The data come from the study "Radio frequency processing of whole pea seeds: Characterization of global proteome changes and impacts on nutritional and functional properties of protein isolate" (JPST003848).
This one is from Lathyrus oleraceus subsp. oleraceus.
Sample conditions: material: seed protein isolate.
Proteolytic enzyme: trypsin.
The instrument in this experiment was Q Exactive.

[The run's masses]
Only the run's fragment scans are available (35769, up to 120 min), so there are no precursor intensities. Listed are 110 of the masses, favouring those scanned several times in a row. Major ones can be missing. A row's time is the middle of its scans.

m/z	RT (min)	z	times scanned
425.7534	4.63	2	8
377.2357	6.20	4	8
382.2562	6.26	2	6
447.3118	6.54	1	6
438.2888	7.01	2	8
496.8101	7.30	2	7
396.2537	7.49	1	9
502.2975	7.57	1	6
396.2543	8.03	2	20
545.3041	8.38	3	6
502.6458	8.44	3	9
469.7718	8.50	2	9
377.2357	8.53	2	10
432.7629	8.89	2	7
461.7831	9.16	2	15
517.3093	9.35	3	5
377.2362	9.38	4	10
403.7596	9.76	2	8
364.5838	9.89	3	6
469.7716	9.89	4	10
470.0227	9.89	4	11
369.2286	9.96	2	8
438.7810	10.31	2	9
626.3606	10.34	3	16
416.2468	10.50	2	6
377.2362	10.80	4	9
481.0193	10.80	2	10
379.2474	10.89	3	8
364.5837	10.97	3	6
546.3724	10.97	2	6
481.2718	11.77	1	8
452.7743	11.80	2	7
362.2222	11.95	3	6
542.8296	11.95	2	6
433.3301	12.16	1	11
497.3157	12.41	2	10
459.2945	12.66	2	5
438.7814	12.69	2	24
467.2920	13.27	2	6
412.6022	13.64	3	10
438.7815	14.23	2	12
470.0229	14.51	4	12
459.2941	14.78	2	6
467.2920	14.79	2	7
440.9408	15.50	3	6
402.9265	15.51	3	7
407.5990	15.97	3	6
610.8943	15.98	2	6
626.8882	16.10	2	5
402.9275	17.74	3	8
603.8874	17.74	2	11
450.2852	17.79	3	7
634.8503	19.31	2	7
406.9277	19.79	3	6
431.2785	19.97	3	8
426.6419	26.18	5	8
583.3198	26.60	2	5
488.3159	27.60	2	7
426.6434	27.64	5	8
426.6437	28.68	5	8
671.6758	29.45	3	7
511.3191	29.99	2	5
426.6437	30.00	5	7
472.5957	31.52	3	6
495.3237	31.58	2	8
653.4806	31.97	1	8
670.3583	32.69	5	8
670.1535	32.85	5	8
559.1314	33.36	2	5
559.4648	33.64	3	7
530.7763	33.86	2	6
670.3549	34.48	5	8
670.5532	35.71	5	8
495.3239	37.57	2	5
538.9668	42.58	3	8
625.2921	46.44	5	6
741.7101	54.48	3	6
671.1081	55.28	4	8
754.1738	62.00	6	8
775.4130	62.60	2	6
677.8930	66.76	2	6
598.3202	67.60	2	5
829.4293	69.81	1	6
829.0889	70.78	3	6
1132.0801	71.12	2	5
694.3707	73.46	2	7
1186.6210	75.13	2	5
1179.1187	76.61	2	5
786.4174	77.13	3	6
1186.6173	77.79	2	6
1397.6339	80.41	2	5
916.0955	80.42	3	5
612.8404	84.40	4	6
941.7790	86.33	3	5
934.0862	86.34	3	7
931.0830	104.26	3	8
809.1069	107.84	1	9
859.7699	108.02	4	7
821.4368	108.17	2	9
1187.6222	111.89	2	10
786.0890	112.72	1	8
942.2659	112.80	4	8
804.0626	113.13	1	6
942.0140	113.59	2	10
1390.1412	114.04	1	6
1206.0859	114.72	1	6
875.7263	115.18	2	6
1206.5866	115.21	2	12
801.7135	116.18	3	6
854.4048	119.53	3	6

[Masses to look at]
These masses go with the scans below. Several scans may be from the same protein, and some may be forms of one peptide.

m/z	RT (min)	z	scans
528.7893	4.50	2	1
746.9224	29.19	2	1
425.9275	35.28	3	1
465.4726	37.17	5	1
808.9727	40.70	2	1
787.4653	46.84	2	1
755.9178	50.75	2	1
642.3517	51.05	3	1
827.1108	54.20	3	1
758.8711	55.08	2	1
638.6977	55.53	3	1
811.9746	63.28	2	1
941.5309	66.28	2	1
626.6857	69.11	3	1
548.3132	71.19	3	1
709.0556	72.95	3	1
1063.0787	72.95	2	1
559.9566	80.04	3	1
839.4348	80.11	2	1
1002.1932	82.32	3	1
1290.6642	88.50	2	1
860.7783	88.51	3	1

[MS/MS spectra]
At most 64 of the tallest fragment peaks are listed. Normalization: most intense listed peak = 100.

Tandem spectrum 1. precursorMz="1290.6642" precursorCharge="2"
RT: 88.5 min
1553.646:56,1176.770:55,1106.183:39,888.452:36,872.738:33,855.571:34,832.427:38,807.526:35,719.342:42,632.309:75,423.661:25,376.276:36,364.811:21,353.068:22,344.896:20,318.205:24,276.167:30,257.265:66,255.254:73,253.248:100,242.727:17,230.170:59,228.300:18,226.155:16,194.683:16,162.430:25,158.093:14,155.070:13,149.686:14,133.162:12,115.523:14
Matched peaks: 276.167 y2 +TR, 632.309 b4, 719.342 b5 +S, 832.427 b6 +I, 158.093 y1-NH3, 230.170 intact tag
Plausible peptides:
1. (tmt)-TDADSIIVMDAFALPVEGTETR (0.60)
2. something unlisted (0.40)
From: Proteasome regulatory particle subunit RPN11 (KIW84_050903, A0A9D4WMK4), if the peptide is right

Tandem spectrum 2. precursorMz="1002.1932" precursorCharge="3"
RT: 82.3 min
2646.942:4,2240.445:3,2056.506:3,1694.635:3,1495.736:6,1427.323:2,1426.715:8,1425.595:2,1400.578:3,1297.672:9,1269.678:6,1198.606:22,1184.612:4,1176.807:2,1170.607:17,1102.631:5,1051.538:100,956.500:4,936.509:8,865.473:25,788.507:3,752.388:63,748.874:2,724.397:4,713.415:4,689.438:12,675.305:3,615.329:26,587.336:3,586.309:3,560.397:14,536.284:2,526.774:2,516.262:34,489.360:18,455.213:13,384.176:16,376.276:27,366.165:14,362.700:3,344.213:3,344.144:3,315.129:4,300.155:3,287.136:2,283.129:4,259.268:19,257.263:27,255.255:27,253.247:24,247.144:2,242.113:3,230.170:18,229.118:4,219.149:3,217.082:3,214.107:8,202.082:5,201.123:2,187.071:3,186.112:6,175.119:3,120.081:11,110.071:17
Matched peaks: 376.276 y1 +K(tmt), 489.360 y2 +I, 560.397 y3 +A, 689.438 y4 +E, 788.507 y5 +V, 1102.631 y8 +GEQ, 344.213 b1 +(tmt)-N, 516.262 b3 +GD, 615.329 b4 +V, 752.388 b5 +H, 865.473 b6 +L, 936.509 b7 +A, 1051.538 b8 +D, 1198.606 b9 +F, 1297.672 b10 +V, 1426.715 b11 +E, 1495.736 b12-H2O, 587.336 a4, 724.397 a5, 1170.607 a9, 1269.678 a10, 187.071 internal AD, 201.123 internal VE-CO, 217.082 internal ES, 219.149 internal FV-CO, 229.118 internal VE, 247.144 internal FV, 300.155 internal LAD, 315.129 internal GEQ, 110.071 H immonium, 120.081 F immonium, 230.170 intact tag
Plausible peptides:
1. (tmt)-NGDVHLADFVESEFLGEQVEAIK(tmt) (0.99)
From: Ferritin (KIW84_021039, A0A9D4Y7B2)

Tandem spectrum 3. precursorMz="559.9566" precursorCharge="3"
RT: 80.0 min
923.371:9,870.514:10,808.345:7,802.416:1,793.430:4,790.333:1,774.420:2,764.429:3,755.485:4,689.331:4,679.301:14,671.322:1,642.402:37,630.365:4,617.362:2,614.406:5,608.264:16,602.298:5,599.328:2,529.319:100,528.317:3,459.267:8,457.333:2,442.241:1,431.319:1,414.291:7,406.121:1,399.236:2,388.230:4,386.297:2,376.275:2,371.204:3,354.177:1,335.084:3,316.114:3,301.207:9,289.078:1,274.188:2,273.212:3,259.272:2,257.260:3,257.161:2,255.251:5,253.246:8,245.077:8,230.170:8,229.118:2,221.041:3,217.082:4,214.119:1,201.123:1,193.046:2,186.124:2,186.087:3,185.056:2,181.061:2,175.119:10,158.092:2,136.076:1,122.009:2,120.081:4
Matched peaks: 175.119 y1 +R, 274.188 y2 +V, 388.230 y3 +N, 459.267 y4 +A, 608.264 y5 +C[+45.9877], 679.301 y6 +A, 808.345 y7 +E, 923.371 y8 +D, 689.331 y12++, 301.207 b1 +[+229.1629]-A, 414.291 b2 +I, 529.319 b3 +D, 642.402 b4 +L, 755.485 b5 +I, 870.514 b6 +D, 158.092 y1-NH3, 257.161 y2-NH3, 371.204 y3-NH3, 442.241 y4-NH3, 790.333 y7-H2O, 273.212 a1, 386.297 a2, 614.406 a4, 186.087 internal AN, 186.124 internal NV-CO, 193.046 internal AC[+45.9877]-CO, 201.123 internal ID-CO, 214.119 internal NV, 217.082 internal DE-CO, 221.041 internal AC[+45.9877], 229.118 internal ID, 245.077 internal DE, 316.114 internal DEA, 335.084 internal C[+45.9877]AN, 406.121 internal AC[+45.9877]AN, 230.170 intact tag
Plausible peptides:
1. [+229.1629]-AIDLIDEAC[+45.9877]ANVR (0.90)
From: Chaperone protein ClpB1 (KIW84_041651, A0A9D4XAN9)

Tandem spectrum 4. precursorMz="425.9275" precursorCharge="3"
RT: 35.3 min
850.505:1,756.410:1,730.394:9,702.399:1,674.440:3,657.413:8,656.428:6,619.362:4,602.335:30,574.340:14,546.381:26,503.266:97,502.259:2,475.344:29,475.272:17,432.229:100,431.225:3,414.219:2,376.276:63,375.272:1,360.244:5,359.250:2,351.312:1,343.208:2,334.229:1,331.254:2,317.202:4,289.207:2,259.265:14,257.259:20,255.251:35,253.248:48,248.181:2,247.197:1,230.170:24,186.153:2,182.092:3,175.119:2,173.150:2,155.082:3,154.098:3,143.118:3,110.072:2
Matched peaks: 376.276 y1 +K(tmt), 475.344 y2 +V, 546.381 y3 +A, 674.440 y4 +Q, 317.202 b1 +(tmt)-S, 432.229 b2 +D, 503.266 b3 +A, 602.335 b4 +V, 730.394 b5 +Q, 359.250 y1-NH3, 656.428 y4-H2O, 657.413 y4-NH3, 414.219 b2-H2O, 289.207 a1, 475.272 a3, 574.340 a4, 702.399 a5, 230.170 intact tag
Plausible peptides:
1. (tmt)-SDAVQAVK(tmt) (0.99)
From: Chaperone protein ClpB1 (KIW84_041651, A0A9D4XAN9)

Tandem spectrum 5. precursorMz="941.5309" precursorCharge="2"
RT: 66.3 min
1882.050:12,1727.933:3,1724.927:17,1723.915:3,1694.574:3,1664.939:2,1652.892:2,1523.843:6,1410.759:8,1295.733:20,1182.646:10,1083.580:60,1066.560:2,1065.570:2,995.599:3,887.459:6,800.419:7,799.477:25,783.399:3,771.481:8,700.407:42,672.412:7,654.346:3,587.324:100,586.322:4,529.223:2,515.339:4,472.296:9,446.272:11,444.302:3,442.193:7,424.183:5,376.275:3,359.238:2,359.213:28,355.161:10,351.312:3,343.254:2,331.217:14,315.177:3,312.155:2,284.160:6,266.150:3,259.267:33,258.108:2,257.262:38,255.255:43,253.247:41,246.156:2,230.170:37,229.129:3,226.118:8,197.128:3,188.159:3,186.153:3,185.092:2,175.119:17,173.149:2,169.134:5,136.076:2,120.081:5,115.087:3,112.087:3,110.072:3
Matched peaks: 175.119 y1 +R, 246.156 y2 +A, 359.238 y3 +L, 446.272 y4 +S, 800.419 y7 +PQE, 887.459 y8 +S, 1083.580 y10 +PV, 1182.646 y11 +V, 1295.733 y12 +L, 1410.759 y13 +D, 359.213 b1 +(tmt)-E, 472.296 b2 +L, 587.324 b3 +D, 700.407 b4 +L, 799.477 b5 +V, 995.599 b7 +PV, 229.129 y2-NH3, 783.399 y7-NH3, 1065.570 y10-H2O, 1066.560 y10-NH3, 331.217 a1, 444.302 a2, 672.412 a4, 771.481 a5, 1882.050 precursor, 169.134 internal VP-CO, 185.092 internal SP, 197.128 internal VP, 226.118 internal PQ, 258.108 internal QE, 266.150 internal PVS-H2O, 284.160 internal PVS, 355.161 internal PQE, 442.193 internal SPQE, 112.087 R-NH3 immonium, 230.170 intact tag
Plausible peptides:
1. (tmt)-ELDLVPVSPQESLAR (0.99)
From: Ferritin (KIW84_021039, A0A9D4Y7B2)

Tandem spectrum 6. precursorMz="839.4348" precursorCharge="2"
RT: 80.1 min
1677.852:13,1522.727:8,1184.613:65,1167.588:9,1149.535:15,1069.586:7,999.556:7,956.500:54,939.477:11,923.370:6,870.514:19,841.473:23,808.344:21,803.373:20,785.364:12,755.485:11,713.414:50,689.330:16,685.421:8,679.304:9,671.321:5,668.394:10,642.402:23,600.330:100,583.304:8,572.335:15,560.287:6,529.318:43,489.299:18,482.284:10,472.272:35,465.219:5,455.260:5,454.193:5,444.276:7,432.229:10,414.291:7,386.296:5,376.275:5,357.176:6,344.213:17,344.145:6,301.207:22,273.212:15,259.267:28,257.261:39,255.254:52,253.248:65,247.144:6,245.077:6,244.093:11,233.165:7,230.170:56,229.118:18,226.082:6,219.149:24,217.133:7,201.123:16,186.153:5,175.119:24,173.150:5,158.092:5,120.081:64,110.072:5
The same neutral mass as scan 3, at another charge and at about the same time. The peaks in common include scan 3's b4, b5, b6, y1, y6, y7, y8 and y12++.
Matched peaks: 175.119 y1 +R, 679.304 y6, 808.344 y7 +E, 923.370 y8 +D, 1149.535 y10 +LI, 689.330 y12++ +ID, 301.207 b1 +[+229.1629]-A, 414.291 b2 +I, 529.318 b3 +D, 642.402 b4 +L, 755.485 b5 +I, 870.514 b6 +D, 999.556 b7 +E, 158.092 y1-NH3, 273.212 a1, 386.296 a2, 1677.852 precursor, 230.170 intact tag
Plausible peptides:
1. [+229.1629]-AIDLIDEAC[+45.9877]ANVR (0.90)
From: Chaperone protein ClpB1 (KIW84_041651, A0A9D4XAN9)

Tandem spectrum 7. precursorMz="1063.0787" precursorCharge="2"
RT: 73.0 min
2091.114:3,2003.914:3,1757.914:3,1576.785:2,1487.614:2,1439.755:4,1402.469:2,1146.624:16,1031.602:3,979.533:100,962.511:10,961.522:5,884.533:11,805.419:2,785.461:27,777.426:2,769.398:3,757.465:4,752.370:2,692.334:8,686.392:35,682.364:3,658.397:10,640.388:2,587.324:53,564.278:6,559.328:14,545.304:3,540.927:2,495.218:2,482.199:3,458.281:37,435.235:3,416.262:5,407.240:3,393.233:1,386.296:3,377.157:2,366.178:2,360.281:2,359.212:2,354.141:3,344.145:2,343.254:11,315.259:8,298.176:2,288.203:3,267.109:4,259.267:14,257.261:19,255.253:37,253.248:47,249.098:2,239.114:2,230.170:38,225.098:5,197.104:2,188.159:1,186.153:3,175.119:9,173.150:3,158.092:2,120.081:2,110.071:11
Matched peaks: 175.119 y1 +R, 288.203 y2 +L, 416.262 y3 +Q, 545.304 y4 +E, 682.364 y5 +H, 769.398 y6 +S, 979.533 y8 +PL, 1439.755 y12, 343.254 b1 +(tmt)-L, 458.281 b2 +D, 587.324 b3 +E, 686.392 b4 +V, 785.461 b5 +V, 884.533 b6 +V, 1031.602 b7 +F, 1146.624 b8 +D, 158.092 y1-NH3, 752.370 y6-NH3, 961.522 y8-H2O, 962.511 y8-NH3, 315.259 a1, 559.328 a3, 658.397 a4, 757.465 a5, 197.104 internal SH-CO, 225.098 internal SH, 239.114 internal HE-CO, 249.098 internal HE-H2O, 267.109 internal HE, 298.176 internal PLS, 344.145 internal DEV, 354.141 internal SHE, 435.235 internal PLSH, 482.199 internal SHEQ, 564.278 internal PLSHE, 692.334 internal PLSHEQ, 110.071 H immonium, 120.081 F immonium, 230.170 intact tag
Plausible peptides:
1. (tmt)-LDEVVVFDPLSHEQLR (0.99)
From: Chaperone protein ClpB1 (KIW84_041651, A0A9D4XAN9)

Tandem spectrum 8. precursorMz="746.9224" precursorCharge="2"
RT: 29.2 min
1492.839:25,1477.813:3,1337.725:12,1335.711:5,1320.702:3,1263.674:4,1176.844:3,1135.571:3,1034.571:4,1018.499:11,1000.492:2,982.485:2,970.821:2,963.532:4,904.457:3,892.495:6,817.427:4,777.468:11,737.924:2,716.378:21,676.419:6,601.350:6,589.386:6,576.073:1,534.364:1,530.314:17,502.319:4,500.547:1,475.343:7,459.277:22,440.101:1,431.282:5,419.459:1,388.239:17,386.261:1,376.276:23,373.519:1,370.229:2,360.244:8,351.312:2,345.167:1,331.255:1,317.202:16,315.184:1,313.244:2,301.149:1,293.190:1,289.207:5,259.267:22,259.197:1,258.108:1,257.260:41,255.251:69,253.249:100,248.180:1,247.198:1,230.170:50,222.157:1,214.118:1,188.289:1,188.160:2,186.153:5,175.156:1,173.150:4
Matched peaks: 376.276 y1 +K(tmt), 475.343 y2 +V, 589.386 y3 +N, 676.419 y4 +S, 777.468 y5 +T, 892.495 y6 +D, 963.532 y7 +A, 1034.571 y8 +A, 317.202 b1 +(tmt)-S, 388.239 b2 +A, 459.277 b3 +A, 530.314 b4 +A, 601.350 b5 +A, 716.378 b6 +D, 817.427 b7 +T, 904.457 b8 +S, 1018.499 b9 +N, 370.229 b2-H2O, 1000.492 b9-H2O, 289.207 a1, 360.244 a2, 431.282 a3, 502.319 a4, 737.924 precursor-H2O++, 1492.839 precursor, 214.118 internal AAA, 258.108 internal AAD, 301.149 internal SNV, 230.170 intact tag
Plausible peptides:
1. (tmt)-SAAAADTSNVK(tmt) (0.99)
From: Lysine--tRNA ligase (KIW84_014071, A0A9D5GYN3)

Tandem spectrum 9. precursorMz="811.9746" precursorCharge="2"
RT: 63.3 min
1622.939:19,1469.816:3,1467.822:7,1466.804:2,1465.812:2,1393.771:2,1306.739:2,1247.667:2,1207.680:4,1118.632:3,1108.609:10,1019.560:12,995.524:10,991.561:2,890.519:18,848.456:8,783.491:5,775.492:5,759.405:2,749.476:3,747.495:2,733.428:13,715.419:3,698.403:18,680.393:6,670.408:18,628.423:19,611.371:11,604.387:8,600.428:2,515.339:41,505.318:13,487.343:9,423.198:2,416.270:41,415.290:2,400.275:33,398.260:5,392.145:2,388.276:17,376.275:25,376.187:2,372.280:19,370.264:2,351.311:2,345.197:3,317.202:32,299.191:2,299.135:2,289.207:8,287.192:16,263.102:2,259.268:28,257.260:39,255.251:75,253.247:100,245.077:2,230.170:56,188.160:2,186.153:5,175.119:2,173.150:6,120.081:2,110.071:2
Matched peaks: 376.275 y1 +K(tmt), 505.318 y2 +E, 604.387 y3 +V, 733.428 y4 +E, 848.456 y5 +D, 995.524 y6 +F, 1108.609 y7 +L, 1207.680 y8 +V, 1306.739 y9 +V, 317.202 b1 +(tmt)-S, 416.270 b2 +V, 515.339 b3 +V, 628.423 b4 +L, 775.492 b5 +F, 890.519 b6 +D, 1019.560 b7 +E, 1118.632 b8 +V, 1247.667 b9 +E, 715.419 y4-H2O, 398.260 b2-H2O, 289.207 a1, 388.276 a2, 487.343 a3, 600.428 a4, 747.495 a5, 991.561 a7, 1622.939 precursor, 376.187 internal LFD, 392.145 internal FDE, 120.081 F immonium, 230.170 intact tag
Plausible peptides:
1. (tmt)-SVVLFDEVEK(tmt) (0.99)
From: Chaperone protein ClpB1 (KIW84_041651, A0A9D4XAN9)

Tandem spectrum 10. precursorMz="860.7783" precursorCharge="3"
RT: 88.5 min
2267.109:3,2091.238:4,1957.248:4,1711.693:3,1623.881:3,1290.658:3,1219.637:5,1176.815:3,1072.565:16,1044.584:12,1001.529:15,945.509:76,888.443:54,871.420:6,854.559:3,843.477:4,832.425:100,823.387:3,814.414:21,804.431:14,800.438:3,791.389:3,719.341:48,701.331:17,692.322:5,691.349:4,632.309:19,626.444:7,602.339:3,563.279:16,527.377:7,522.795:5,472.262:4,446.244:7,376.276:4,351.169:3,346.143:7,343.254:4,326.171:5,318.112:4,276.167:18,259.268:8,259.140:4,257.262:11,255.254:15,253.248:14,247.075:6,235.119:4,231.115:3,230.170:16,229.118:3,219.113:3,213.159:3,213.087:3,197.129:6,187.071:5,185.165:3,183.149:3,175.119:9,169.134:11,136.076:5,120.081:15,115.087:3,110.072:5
Matched peaks: 175.119 y1 +R, 276.167 y2 +T, 563.279 y5 +GTE, 692.322 y6 +E, 791.389 y7 +V, 888.443 y8 +P, 1001.529 y9 +L, 1072.565 y10 +A, 1219.637 y11 +F, 446.244 b2 +(tmt)-TD, 632.309 b4 +AD, 719.341 b5 +S, 832.425 b6 +I, 945.509 b7 +I, 1044.584 b8 +V, 259.140 y2-NH3, 871.420 y8-NH3, 701.331 b5-H2O, 814.414 b6-H2O, 691.349 a5, 804.431 a6, 1290.658 precursor++, 169.134 internal PV-CO, 185.165 internal IV-CO, 187.071 internal DA, 197.129 internal PV, 213.159 internal IV, 219.113 internal AF, 229.118 internal VE, 231.115 internal VM, 247.075 internal MD, 318.112 internal MDA, 326.171 internal PVE, 346.143 internal VMD, 120.081 F immonium, 230.170 intact tag
Plausible peptides:
1. (tmt)-TDADSIIVMDAFALPVEGTETR (0.99)
From: Proteasome regulatory particle subunit RPN11 (KIW84_050903, A0A9D4WMK4)

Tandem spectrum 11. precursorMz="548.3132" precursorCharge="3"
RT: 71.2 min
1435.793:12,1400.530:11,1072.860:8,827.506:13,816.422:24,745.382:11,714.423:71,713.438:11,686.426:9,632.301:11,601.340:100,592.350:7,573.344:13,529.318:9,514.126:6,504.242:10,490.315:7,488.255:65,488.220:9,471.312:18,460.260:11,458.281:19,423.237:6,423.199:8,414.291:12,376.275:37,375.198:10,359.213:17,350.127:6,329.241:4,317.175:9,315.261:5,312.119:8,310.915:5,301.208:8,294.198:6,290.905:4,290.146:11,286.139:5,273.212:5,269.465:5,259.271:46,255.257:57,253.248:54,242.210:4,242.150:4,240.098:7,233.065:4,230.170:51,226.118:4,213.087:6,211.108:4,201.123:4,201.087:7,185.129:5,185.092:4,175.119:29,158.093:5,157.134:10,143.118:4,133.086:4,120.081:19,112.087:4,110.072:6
Matched peaks: 175.119 y1 +R, 375.198 y3 +AE, 504.242 y4 +E, 632.301 y5 +Q, 745.382 y6 +L, 816.422 y7 +A, 359.213 b1 +(tmt)-E, 488.255 b2 +E, 601.340 b3 +L, 714.423 b4 +L, 827.506 b5 +I, 158.093 y1-NH3, 460.260 a2, 573.344 a3, 686.426 a4, 157.134 internal IA-CO, 185.129 internal IA, 201.087 internal EA, 242.150 internal LQ, 112.087 R-NH3 immonium, 230.170 intact tag
Plausible peptides:
1. (tmt)-EELLIALQEAER (0.99)
From: Chaperone protein ClpB1 (KIW84_041651, A0A9D4XAN9)

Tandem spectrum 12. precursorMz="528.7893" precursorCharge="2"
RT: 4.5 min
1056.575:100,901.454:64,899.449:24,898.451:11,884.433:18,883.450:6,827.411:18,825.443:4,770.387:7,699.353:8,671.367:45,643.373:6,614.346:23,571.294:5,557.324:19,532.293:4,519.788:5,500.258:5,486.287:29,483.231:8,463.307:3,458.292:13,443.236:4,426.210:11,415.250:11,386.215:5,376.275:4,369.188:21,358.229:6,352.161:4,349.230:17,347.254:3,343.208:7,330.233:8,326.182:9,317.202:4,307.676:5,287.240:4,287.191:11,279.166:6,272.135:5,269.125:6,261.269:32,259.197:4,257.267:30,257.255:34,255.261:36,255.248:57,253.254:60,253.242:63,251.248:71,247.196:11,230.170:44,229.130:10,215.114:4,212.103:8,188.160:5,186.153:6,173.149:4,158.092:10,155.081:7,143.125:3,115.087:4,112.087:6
Matched peaks: 386.215 y4, 443.236 y5 +G, 500.258 y6 +G, 571.294 y7 +A, 699.353 y9 +GA, 770.387 y10 +A, 287.191 b1 +(tmt)-G, 358.229 b2 +A, 415.250 b3 +G, 486.287 b4 +A, 557.324 b5 +A, 614.346 b6 +G, 671.367 b7 +G, 825.443 b9 +PG, 158.092 y1-NH3, 215.114 y2-NH3, 272.135 y3-NH3, 369.188 y4-NH3, 426.210 y5-NH3, 483.231 y6-NH3, 259.197 a1, 330.233 a2, 458.292 a4, 643.373 a7, 519.788 precursor-H2O++, 1056.575 precursor, 212.103 internal GGP, 269.125 internal GGPG, 112.087 R-NH3 immonium, 230.170 intact tag
Plausible peptides:
1. (tmt)-GAGAAGGPGGR (0.99)
From: a variant or close relative of 40S ribosomal protein S17 (KIW84_010967, A0A9D4YMK1)

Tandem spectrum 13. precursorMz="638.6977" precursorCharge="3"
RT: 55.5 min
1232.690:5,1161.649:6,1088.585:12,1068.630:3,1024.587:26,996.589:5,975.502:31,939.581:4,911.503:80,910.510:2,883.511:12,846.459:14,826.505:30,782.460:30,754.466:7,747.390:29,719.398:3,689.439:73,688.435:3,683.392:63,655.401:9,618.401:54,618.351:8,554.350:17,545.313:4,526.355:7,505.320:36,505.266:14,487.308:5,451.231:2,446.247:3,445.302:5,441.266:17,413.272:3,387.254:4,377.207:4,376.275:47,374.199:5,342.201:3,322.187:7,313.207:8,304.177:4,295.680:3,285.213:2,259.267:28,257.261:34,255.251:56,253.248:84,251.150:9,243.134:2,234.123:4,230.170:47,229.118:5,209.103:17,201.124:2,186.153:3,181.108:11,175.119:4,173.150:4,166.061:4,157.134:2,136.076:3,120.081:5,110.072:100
Matched peaks: 376.275 y1 +K(tmt), 505.320 y2 +E, 618.401 y3 +L, 689.439 y4 +A, 826.505 y5 +H, 939.581 y6 +L, 1068.630 y7 +E, 377.207 b1 +(tmt)-M(ox), 505.266 b2 +Q, 618.351 b3 +L, 747.390 b4 +E, 846.459 b5 +V, 975.502 b6 +E, 1088.585 b7 +L, 487.308 y2-H2O, 441.266 b2-CH4SO, 554.350 b3-CH4SO, 683.392 b4-CH4SO, 782.460 b5-CH4SO, 911.503 b6-CH4SO, 1024.587 b7-CH4SO, 1161.649 b8-CH4SO, 1232.690 b9-CH4SO, 719.398 a4, 181.108 internal HA-CO, 201.124 internal EV-CO, 209.103 internal HA, 229.118 internal EV, 243.134 internal LE, 251.150 internal LH, 322.187 internal LHA, 342.201 internal LEV, 451.231 internal ELHA, 110.072 H immonium, 230.170 intact tag
Plausible peptides:
1. (tmt)-M(ox)QLEVELHALEK(tmt) (0.99)
From: Chaperone protein ClpB1 (KIW84_041651, A0A9D4XAN9)

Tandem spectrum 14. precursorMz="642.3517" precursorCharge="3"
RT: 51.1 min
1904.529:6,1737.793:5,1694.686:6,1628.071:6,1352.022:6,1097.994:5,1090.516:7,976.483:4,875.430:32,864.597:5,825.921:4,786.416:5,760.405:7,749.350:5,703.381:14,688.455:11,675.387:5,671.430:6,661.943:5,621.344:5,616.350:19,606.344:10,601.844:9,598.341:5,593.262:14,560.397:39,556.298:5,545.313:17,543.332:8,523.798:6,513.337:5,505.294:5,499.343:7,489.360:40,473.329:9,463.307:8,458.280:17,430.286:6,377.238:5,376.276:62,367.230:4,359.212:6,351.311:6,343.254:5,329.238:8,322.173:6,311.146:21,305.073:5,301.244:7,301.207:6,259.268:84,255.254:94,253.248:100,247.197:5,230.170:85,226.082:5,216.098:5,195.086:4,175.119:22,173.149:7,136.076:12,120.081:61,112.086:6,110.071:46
Matched peaks: 376.276 y1 +K(tmt), 489.360 y2 +L, 560.397 y3 +A, 688.455 y4 +Q, 329.238 b1 +(tmt)-V, 458.280 b2 +E, 545.313 b3 +S, 616.350 b4 +A, 703.381 b5 +S, 760.405 b6 +G, 875.430 b7 +D, 976.483 b8 +T, 1090.516 b9 +N, 671.430 y4-NH3, 598.341 b4-H2O, 301.244 a1, 430.286 a2, 675.387 a5, 216.098 internal ASG, 120.081 F immonium, 230.170 intact tag
Plausible peptides:
1. (tmt)-VESASGDTNFQALK(tmt) (0.99)
From: Chaperone protein ClpB1 (KIW84_041651, A0A9D4XAN9)

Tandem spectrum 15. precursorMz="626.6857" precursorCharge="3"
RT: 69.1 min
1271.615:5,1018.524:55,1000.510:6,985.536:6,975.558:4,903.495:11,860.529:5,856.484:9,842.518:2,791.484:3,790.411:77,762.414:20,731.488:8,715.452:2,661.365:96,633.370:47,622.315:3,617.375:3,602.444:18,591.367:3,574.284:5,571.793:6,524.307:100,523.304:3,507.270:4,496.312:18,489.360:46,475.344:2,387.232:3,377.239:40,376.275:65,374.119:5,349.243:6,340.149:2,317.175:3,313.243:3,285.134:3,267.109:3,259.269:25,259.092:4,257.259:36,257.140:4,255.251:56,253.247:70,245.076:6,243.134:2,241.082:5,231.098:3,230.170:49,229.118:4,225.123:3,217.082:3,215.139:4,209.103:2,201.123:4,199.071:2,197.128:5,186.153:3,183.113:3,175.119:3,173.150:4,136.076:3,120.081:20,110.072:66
Matched peaks: 376.275 y1 +K(tmt), 489.360 y2 +L, 602.444 y3 +L, 731.488 y4 +E, 860.529 y5 +E, 975.558 y6 +D, 377.239 b1 +(tmt)-F, 524.307 b2 +F, 661.365 b3 +H, 790.411 b4 +E, 903.495 b5 +L, 1018.524 b6 +D, 574.284 b7++ +E, 842.518 y5-H2O, 1000.510 b6-H2O, 349.243 a1, 496.312 a2, 633.370 a3, 762.414 a4, 201.123 internal LD-CO, 215.139 internal EL-CO, 217.082 internal DE-CO, 225.123 internal EL-H2O, 229.118 internal LD, 231.098 internal EE-CO, 241.082 internal EE-H2O, 243.134 internal EL, 245.076 internal DE, 257.140 internal FH-CO, 259.092 internal EE, 267.109 internal HE, 285.134 internal FH, 374.119 internal DEE, 110.072 H immonium, 120.081 F immonium, 230.170 intact tag
Plausible peptides:
1. (tmt)-FFHELDEELLK(tmt) (0.99)
From: Very-long-chain 3-oxoacyl-CoA reductase 1 (KIW84_052811, A0A9D4WR45)

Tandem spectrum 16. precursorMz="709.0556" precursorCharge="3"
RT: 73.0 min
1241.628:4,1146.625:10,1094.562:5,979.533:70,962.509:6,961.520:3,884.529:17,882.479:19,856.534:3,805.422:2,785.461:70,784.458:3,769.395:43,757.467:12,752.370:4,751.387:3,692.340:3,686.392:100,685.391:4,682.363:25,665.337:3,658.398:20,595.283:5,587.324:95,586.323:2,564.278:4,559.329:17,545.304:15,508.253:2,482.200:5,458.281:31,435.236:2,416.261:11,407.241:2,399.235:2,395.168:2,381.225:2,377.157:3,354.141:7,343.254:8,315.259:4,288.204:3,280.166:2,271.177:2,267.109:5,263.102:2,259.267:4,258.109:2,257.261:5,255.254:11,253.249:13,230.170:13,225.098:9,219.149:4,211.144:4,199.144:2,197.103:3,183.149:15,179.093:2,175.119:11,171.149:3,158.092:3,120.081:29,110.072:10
Same neutral mass as scan 7, in a different charge state and at about the same time. The peaks in common include scan 7's b8, y1, y2, y3, y4, y5, y6 and y8.
Matched peaks: 175.119 y1 +R, 288.204 y2 +L, 416.261 y3 +Q, 545.304 y4 +E, 682.363 y5 +H, 769.395 y6 +S, 882.479 y7 +L, 979.533 y8 +P, 1094.562 y9 +D, 1241.628 y10 +F, 343.254 b1 +(tmt)-L, 458.281 b2 +D, 587.324 b3 +E, 686.392 b4 +V, 785.461 b5 +V, 884.529 b6 +V, 1146.625 b8 +FD, 158.092 y1-NH3, 271.177 y2-NH3, 399.235 y3-NH3, 665.337 y5-NH3, 751.387 y6-H2O, 752.370 y6-NH3, 961.520 y8-H2O, 962.509 y8-NH3, 315.259 a1, 559.329 a3, 658.398 a4, 757.467 a5, 856.534 a6, 171.149 internal VV-CO, 183.149 internal PL-CO, 197.103 internal SH-CO, 199.144 internal VV, 211.144 internal PL, 225.098 internal SH, 258.109 internal EQ, 263.102 internal FD, 267.109 internal HE, 354.141 internal SHE, 377.157 internal HEQ-H2O, 395.168 internal HEQ, 435.236 internal PLSH, 482.200 internal SHEQ, 508.253 internal HEQL, 564.278 internal PLSHE, 692.340 internal PLSHEQ, 110.072 H immonium, 120.081 F immonium, 230.170 intact tag
Plausible peptides:
1. (tmt)-LDEVVVFDPLSHEQLR (0.99)
From: Chaperone protein ClpB1 (KIW84_041651, A0A9D4XAN9)

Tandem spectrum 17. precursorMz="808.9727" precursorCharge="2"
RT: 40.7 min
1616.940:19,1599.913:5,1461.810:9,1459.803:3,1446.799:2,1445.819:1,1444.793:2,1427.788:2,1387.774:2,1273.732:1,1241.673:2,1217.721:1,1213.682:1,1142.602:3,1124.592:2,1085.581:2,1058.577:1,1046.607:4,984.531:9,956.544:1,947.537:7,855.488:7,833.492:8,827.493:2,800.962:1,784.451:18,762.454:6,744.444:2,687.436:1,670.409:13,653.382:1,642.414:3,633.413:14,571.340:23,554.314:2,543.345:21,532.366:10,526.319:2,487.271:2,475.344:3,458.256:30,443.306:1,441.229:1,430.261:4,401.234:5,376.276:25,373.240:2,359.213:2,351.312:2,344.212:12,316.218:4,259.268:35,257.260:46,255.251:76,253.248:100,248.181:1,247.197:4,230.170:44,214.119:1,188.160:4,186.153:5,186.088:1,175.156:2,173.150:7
Matched peaks: 376.276 y1 +K(tmt), 475.344 y2 +V, 532.366 y3 +G, 633.413 y4 +T, 762.454 y5 +E, 833.492 y6 +A, 947.537 y7 +N, 1046.607 y8 +V, 1273.732 y11 +GGI, 344.212 b1 +(tmt)-N, 401.234 b2 +G, 458.256 b3 +G, 571.340 b4 +I, 670.409 b5 +V, 784.451 b6 +N, 855.488 b7 +A, 984.531 b8 +E, 1085.581 b9 +T, 1142.602 b10 +G, 1241.673 b11 +V, 744.444 y5-H2O, 441.229 b3-NH3, 554.314 b4-NH3, 653.382 b5-NH3, 1124.592 b10-H2O, 316.218 a1, 373.240 a2, 430.261 a3, 543.345 a4, 642.414 a5, 827.493 a7, 1213.682 a11, 1616.940 precursor, 230.170 intact tag
Plausible peptides:
1. (tmt)-NGGIVNAETGVK(tmt) (0.99)
From: Chaperone protein ClpB1 (KIW84_041651, A0A9D4XAN9)

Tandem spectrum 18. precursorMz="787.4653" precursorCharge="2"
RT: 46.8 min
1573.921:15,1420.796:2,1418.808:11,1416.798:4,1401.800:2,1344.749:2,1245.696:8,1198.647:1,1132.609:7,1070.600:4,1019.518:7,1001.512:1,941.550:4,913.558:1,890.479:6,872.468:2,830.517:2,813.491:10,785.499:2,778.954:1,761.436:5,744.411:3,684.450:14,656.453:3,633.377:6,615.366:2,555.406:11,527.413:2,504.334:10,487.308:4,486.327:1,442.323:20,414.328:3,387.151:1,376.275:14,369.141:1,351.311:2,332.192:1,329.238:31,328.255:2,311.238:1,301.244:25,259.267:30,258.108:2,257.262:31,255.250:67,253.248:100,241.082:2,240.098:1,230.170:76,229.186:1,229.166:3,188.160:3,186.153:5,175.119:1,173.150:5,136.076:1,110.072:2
Matched peaks: no ion series assigned
Plausible peptides: unknown

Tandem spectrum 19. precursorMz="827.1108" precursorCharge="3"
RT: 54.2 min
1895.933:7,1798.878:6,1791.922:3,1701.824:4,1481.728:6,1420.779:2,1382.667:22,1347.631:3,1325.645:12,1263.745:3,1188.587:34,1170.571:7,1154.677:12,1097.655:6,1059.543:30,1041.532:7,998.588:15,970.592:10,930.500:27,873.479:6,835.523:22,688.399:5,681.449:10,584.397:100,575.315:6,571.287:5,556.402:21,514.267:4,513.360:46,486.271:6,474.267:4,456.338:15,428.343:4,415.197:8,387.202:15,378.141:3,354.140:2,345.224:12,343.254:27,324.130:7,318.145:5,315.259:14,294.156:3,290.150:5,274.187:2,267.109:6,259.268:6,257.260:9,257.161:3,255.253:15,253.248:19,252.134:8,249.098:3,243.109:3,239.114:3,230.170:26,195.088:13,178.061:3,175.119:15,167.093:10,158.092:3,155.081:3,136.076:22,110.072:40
Matched peaks: 175.119 y1 +R, 274.187 y2 +V, 345.224 y3 +A, 474.267 y4 +E, 575.315 y5 +T, 688.399 y6 +L, 873.479 y8 +GQ, 930.500 y9 +G, 1059.543 y10 +E, 1188.587 y11 +E, 1325.645 y12 +H, 1382.667 y13 +G, 1481.728 y14 +V, 1701.824 y16 +GY, 1798.878 y17 +P, 1895.933 y18 +P, 343.254 b1 +(tmt)-L, 456.338 b2 +I, 513.360 b3 +G, 584.397 b4 +A, 681.449 b5 +P, 835.523 b7 +PG, 998.588 b8 +Y, 1097.655 b9 +V, 1154.677 b10 +G, 1420.779 b12 +HE, 1791.922 b16, 158.092 y1-NH3, 257.161 y2-NH3, 1041.532 y10-H2O, 1170.571 y11-H2O, 315.259 a1, 428.343 a2, 556.402 a4, 970.592 a8, 155.081 internal PG, 167.093 internal GH-CO, 195.088 internal GH, 239.114 internal HE-CO, 243.109 internal GGQ, 249.098 internal HE-H2O, 252.134 internal PPG, 267.109 internal HE, 294.156 internal VGH, 318.145 internal PGY, 324.130 internal GHE, 415.197 internal PPGY, 514.267 internal PPGYV, 571.287 internal PPGYVG, 110.072 H immonium, 136.076 Y immonium, 230.170 intact tag
Plausible peptides:
1. (tmt)-LIGAPPGYVGHEEGGQLTEAVR (0.99)
From: Chaperone protein ClpB1 (KIW84_041651, A0A9D4XAN9)

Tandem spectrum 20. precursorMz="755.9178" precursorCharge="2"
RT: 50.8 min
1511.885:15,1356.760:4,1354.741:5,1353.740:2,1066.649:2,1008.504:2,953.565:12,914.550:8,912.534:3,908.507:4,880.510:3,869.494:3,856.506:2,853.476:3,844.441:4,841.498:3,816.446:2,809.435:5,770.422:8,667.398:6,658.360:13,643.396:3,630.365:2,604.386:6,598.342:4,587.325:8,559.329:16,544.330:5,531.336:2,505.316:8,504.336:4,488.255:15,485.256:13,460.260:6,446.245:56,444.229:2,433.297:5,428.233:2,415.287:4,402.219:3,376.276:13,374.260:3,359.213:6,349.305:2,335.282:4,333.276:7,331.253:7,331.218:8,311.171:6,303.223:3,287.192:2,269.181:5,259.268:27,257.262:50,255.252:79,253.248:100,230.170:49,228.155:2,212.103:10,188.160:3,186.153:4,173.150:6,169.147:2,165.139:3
Matched peaks: 376.276 y1 +K(tmt), 433.297 y2 +G, 504.336 y3 +A, 667.398 y4 +Y, 853.476 y5 +W, 359.213 b1 +(tmt)-E, 488.255 b2 +E, 587.325 b3 +V, 658.360 b4 +A, 844.441 b5 +W, 415.287 y2-H2O, 331.218 a1, 460.260 a2, 559.329 a3, 630.365 a4, 816.446 a5, 230.170 intact tag
Plausible peptides:
1. (tmt)-EEVAWYAGK(tmt) (0.99)
From: 60S ribosomal protein L35a-1 (KIW84_031135, A0A9D5AX33)

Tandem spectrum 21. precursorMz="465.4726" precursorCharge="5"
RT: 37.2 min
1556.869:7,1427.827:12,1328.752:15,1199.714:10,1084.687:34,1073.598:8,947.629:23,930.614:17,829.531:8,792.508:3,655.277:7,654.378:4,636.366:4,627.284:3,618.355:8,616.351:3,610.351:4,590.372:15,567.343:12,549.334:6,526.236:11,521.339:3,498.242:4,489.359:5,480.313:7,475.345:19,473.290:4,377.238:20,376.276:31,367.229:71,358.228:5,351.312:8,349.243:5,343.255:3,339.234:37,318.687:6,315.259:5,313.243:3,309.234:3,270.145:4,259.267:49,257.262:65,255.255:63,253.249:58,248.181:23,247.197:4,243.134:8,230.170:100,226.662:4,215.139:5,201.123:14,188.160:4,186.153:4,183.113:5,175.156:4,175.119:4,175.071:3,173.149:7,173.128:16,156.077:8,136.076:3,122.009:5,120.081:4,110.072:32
Matched peaks: 376.276 y1 +K(tmt), 475.345 y2 +V, 590.372 y3 +D, 947.629 y4 +K(tmt), 1084.687 y5 +H, 1199.714 y6 +D, 1328.752 y7 +E, 1427.827 y8 +V, 1556.869 y9 +E, 367.229 b1 +(tmt)-H, 480.313 b2 +L, 567.343 b3 +S, 654.378 b4 +S, 549.334 b3-H2O, 636.366 b4-H2O, 318.687 b4-H2O++, 339.234 a1, 610.351 internal DHK(tmt), 110.072 H immonium, 230.170 intact tag
Plausible peptides:
1. (tmt)-HLSSLEVEDHK(tmt)DVK(tmt) (0.99)
From: NAP1- protein 2 (KIW84_055491, A0A9D5AJU2)

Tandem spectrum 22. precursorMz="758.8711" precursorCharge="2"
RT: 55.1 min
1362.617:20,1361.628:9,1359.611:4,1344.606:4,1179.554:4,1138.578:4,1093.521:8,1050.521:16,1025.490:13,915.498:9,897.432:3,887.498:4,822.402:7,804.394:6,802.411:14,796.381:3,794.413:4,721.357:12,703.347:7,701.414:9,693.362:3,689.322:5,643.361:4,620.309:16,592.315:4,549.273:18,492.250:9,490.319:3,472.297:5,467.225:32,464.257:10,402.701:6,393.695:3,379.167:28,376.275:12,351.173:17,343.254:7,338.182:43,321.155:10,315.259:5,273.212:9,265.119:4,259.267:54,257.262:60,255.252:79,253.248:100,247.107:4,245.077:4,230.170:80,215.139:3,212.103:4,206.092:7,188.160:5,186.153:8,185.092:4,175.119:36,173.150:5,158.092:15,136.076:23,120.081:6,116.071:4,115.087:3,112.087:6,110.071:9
Matched peaks: 175.119 y1 +R, 338.182 y2 +Y, 467.225 y3 +E, 796.381 y6 +TLD, 897.432 y7 +T, 1025.490 y9 +GA, 1138.578 y10 +I, 379.167 b1 +[+229.1629]-C[+45.9877], 492.250 b2 +I, 549.273 b3 +G, 620.309 b4 +A, 721.357 b5 +T, 822.402 b6 +T, 1050.521 b8 +LD, 1179.554 b9 +E, 158.092 y1-NH3, 321.155 y2-NH3, 703.347 b5-H2O, 804.394 b6-H2O, 351.173 a1, 464.257 a2, 592.315 a4, 693.362 a5, 794.413 a6, 112.087 R-NH3 immonium, 136.076 Y immonium, 230.170 intact tag
Plausible peptides:
1. [+229.1629]-C[+45.9877]IGATTLDEYR (0.90)
From: Chaperone protein ClpB1 (KIW84_041651, A0A9D4XAN9)

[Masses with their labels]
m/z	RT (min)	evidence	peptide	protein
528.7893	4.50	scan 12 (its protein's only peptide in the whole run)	(tmt)-GAGAAGGPGGR	a variant or close relative of 40S ribosomal protein S17 (A0A9D4YMK1) (rests on one peptide)
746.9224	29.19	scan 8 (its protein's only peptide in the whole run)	(tmt)-SAAAADTSNVK(tmt)	Lysine--tRNA ligase (A0A9D5GYN3) (rests on one peptide)
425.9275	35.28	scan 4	(tmt)-SDAVQAVK(tmt)	Chaperone protein ClpB1 (A0A9D4XAN9)
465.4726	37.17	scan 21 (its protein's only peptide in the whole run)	(tmt)-HLSSLEVEDHK(tmt)DVK(tmt)	NAP1- protein 2 (A0A9D5AJU2) (rests on one peptide)
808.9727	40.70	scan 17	(tmt)-NGGIVNAETGVK(tmt)	Chaperone protein ClpB1 (A0A9D4XAN9)
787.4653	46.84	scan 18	unknown	-
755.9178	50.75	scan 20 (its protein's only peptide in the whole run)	(tmt)-EEVAWYAGK(tmt)	60S ribosomal protein L35a-1 (A0A9D5AX33) (rests on one peptide)
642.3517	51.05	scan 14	(tmt)-VESASGDTNFQALK(tmt)	Chaperone protein ClpB1 (A0A9D4XAN9)
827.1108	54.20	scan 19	(tmt)-LIGAPPGYVGHEEGGQLTEAVR	Chaperone protein ClpB1 (A0A9D4XAN9)
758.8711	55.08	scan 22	[+229.1629]-C[+45.9877]IGATTLDEYR	Chaperone protein ClpB1 (A0A9D4XAN9)
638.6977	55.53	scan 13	(tmt)-M(ox)QLEVELHALEK(tmt)	Chaperone protein ClpB1 (A0A9D4XAN9)
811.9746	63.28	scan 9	(tmt)-SVVLFDEVEK(tmt)	Chaperone protein ClpB1 (A0A9D4XAN9)
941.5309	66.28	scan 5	(tmt)-ELDLVPVSPQESLAR	Ferritin (A0A9D4Y7B2)
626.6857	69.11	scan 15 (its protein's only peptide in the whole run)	(tmt)-FFHELDEELLK(tmt)	Very-long-chain 3-oxoacyl-CoA reductase 1 (A0A9D4WR45) (rests on one peptide)
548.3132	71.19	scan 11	(tmt)-EELLIALQEAER	Chaperone protein ClpB1 (A0A9D4XAN9)
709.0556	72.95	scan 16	(tmt)-LDEVVVFDPLSHEQLR	Chaperone protein ClpB1 (A0A9D4XAN9)
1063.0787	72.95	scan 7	(tmt)-LDEVVVFDPLSHEQLR	Chaperone protein ClpB1 (A0A9D4XAN9)
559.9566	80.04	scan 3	[+229.1629]-AIDLIDEAC[+45.9877]ANVR	Chaperone protein ClpB1 (A0A9D4XAN9)
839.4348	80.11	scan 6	[+229.1629]-AIDLIDEAC[+45.9877]ANVR	Chaperone protein ClpB1 (A0A9D4XAN9)
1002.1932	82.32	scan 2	(tmt)-NGDVHLADFVESEFLGEQVEAIK(tmt)	Ferritin (A0A9D4Y7B2)
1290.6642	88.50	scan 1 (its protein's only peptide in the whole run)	(tmt)-TDADSIIVMDAFALPVEGTETR (uncertain)	Proteasome regulatory particle subunit RPN11 (A0A9D4WMK4), if the peptide is right (rests on one peptide)
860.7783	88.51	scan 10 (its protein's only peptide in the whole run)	(tmt)-TDADSIIVMDAFALPVEGTETR	Proteasome regulatory particle subunit RPN11 (A0A9D4WMK4) (rests on one peptide)

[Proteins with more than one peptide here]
- Scans 2 and 5: 2 peptides of Ferritin (KIW84_021039, A0A9D4Y7B2). These scans cover residues 103-117 and 236-258 of its 284 residues.
- Scans 3, 4, 6, 7, 9, 11, 13, 14, 16, 17, 19 and 22: 10 peptides of Chaperone protein ClpB1 (KIW84_041651, A0A9D4XAN9). These scans cover residues 152-165, 311-321, 391-403, 421-432, 481-492, 650-671, 676-685, 762-777, 867-878 and 891-898 of its 912 residues.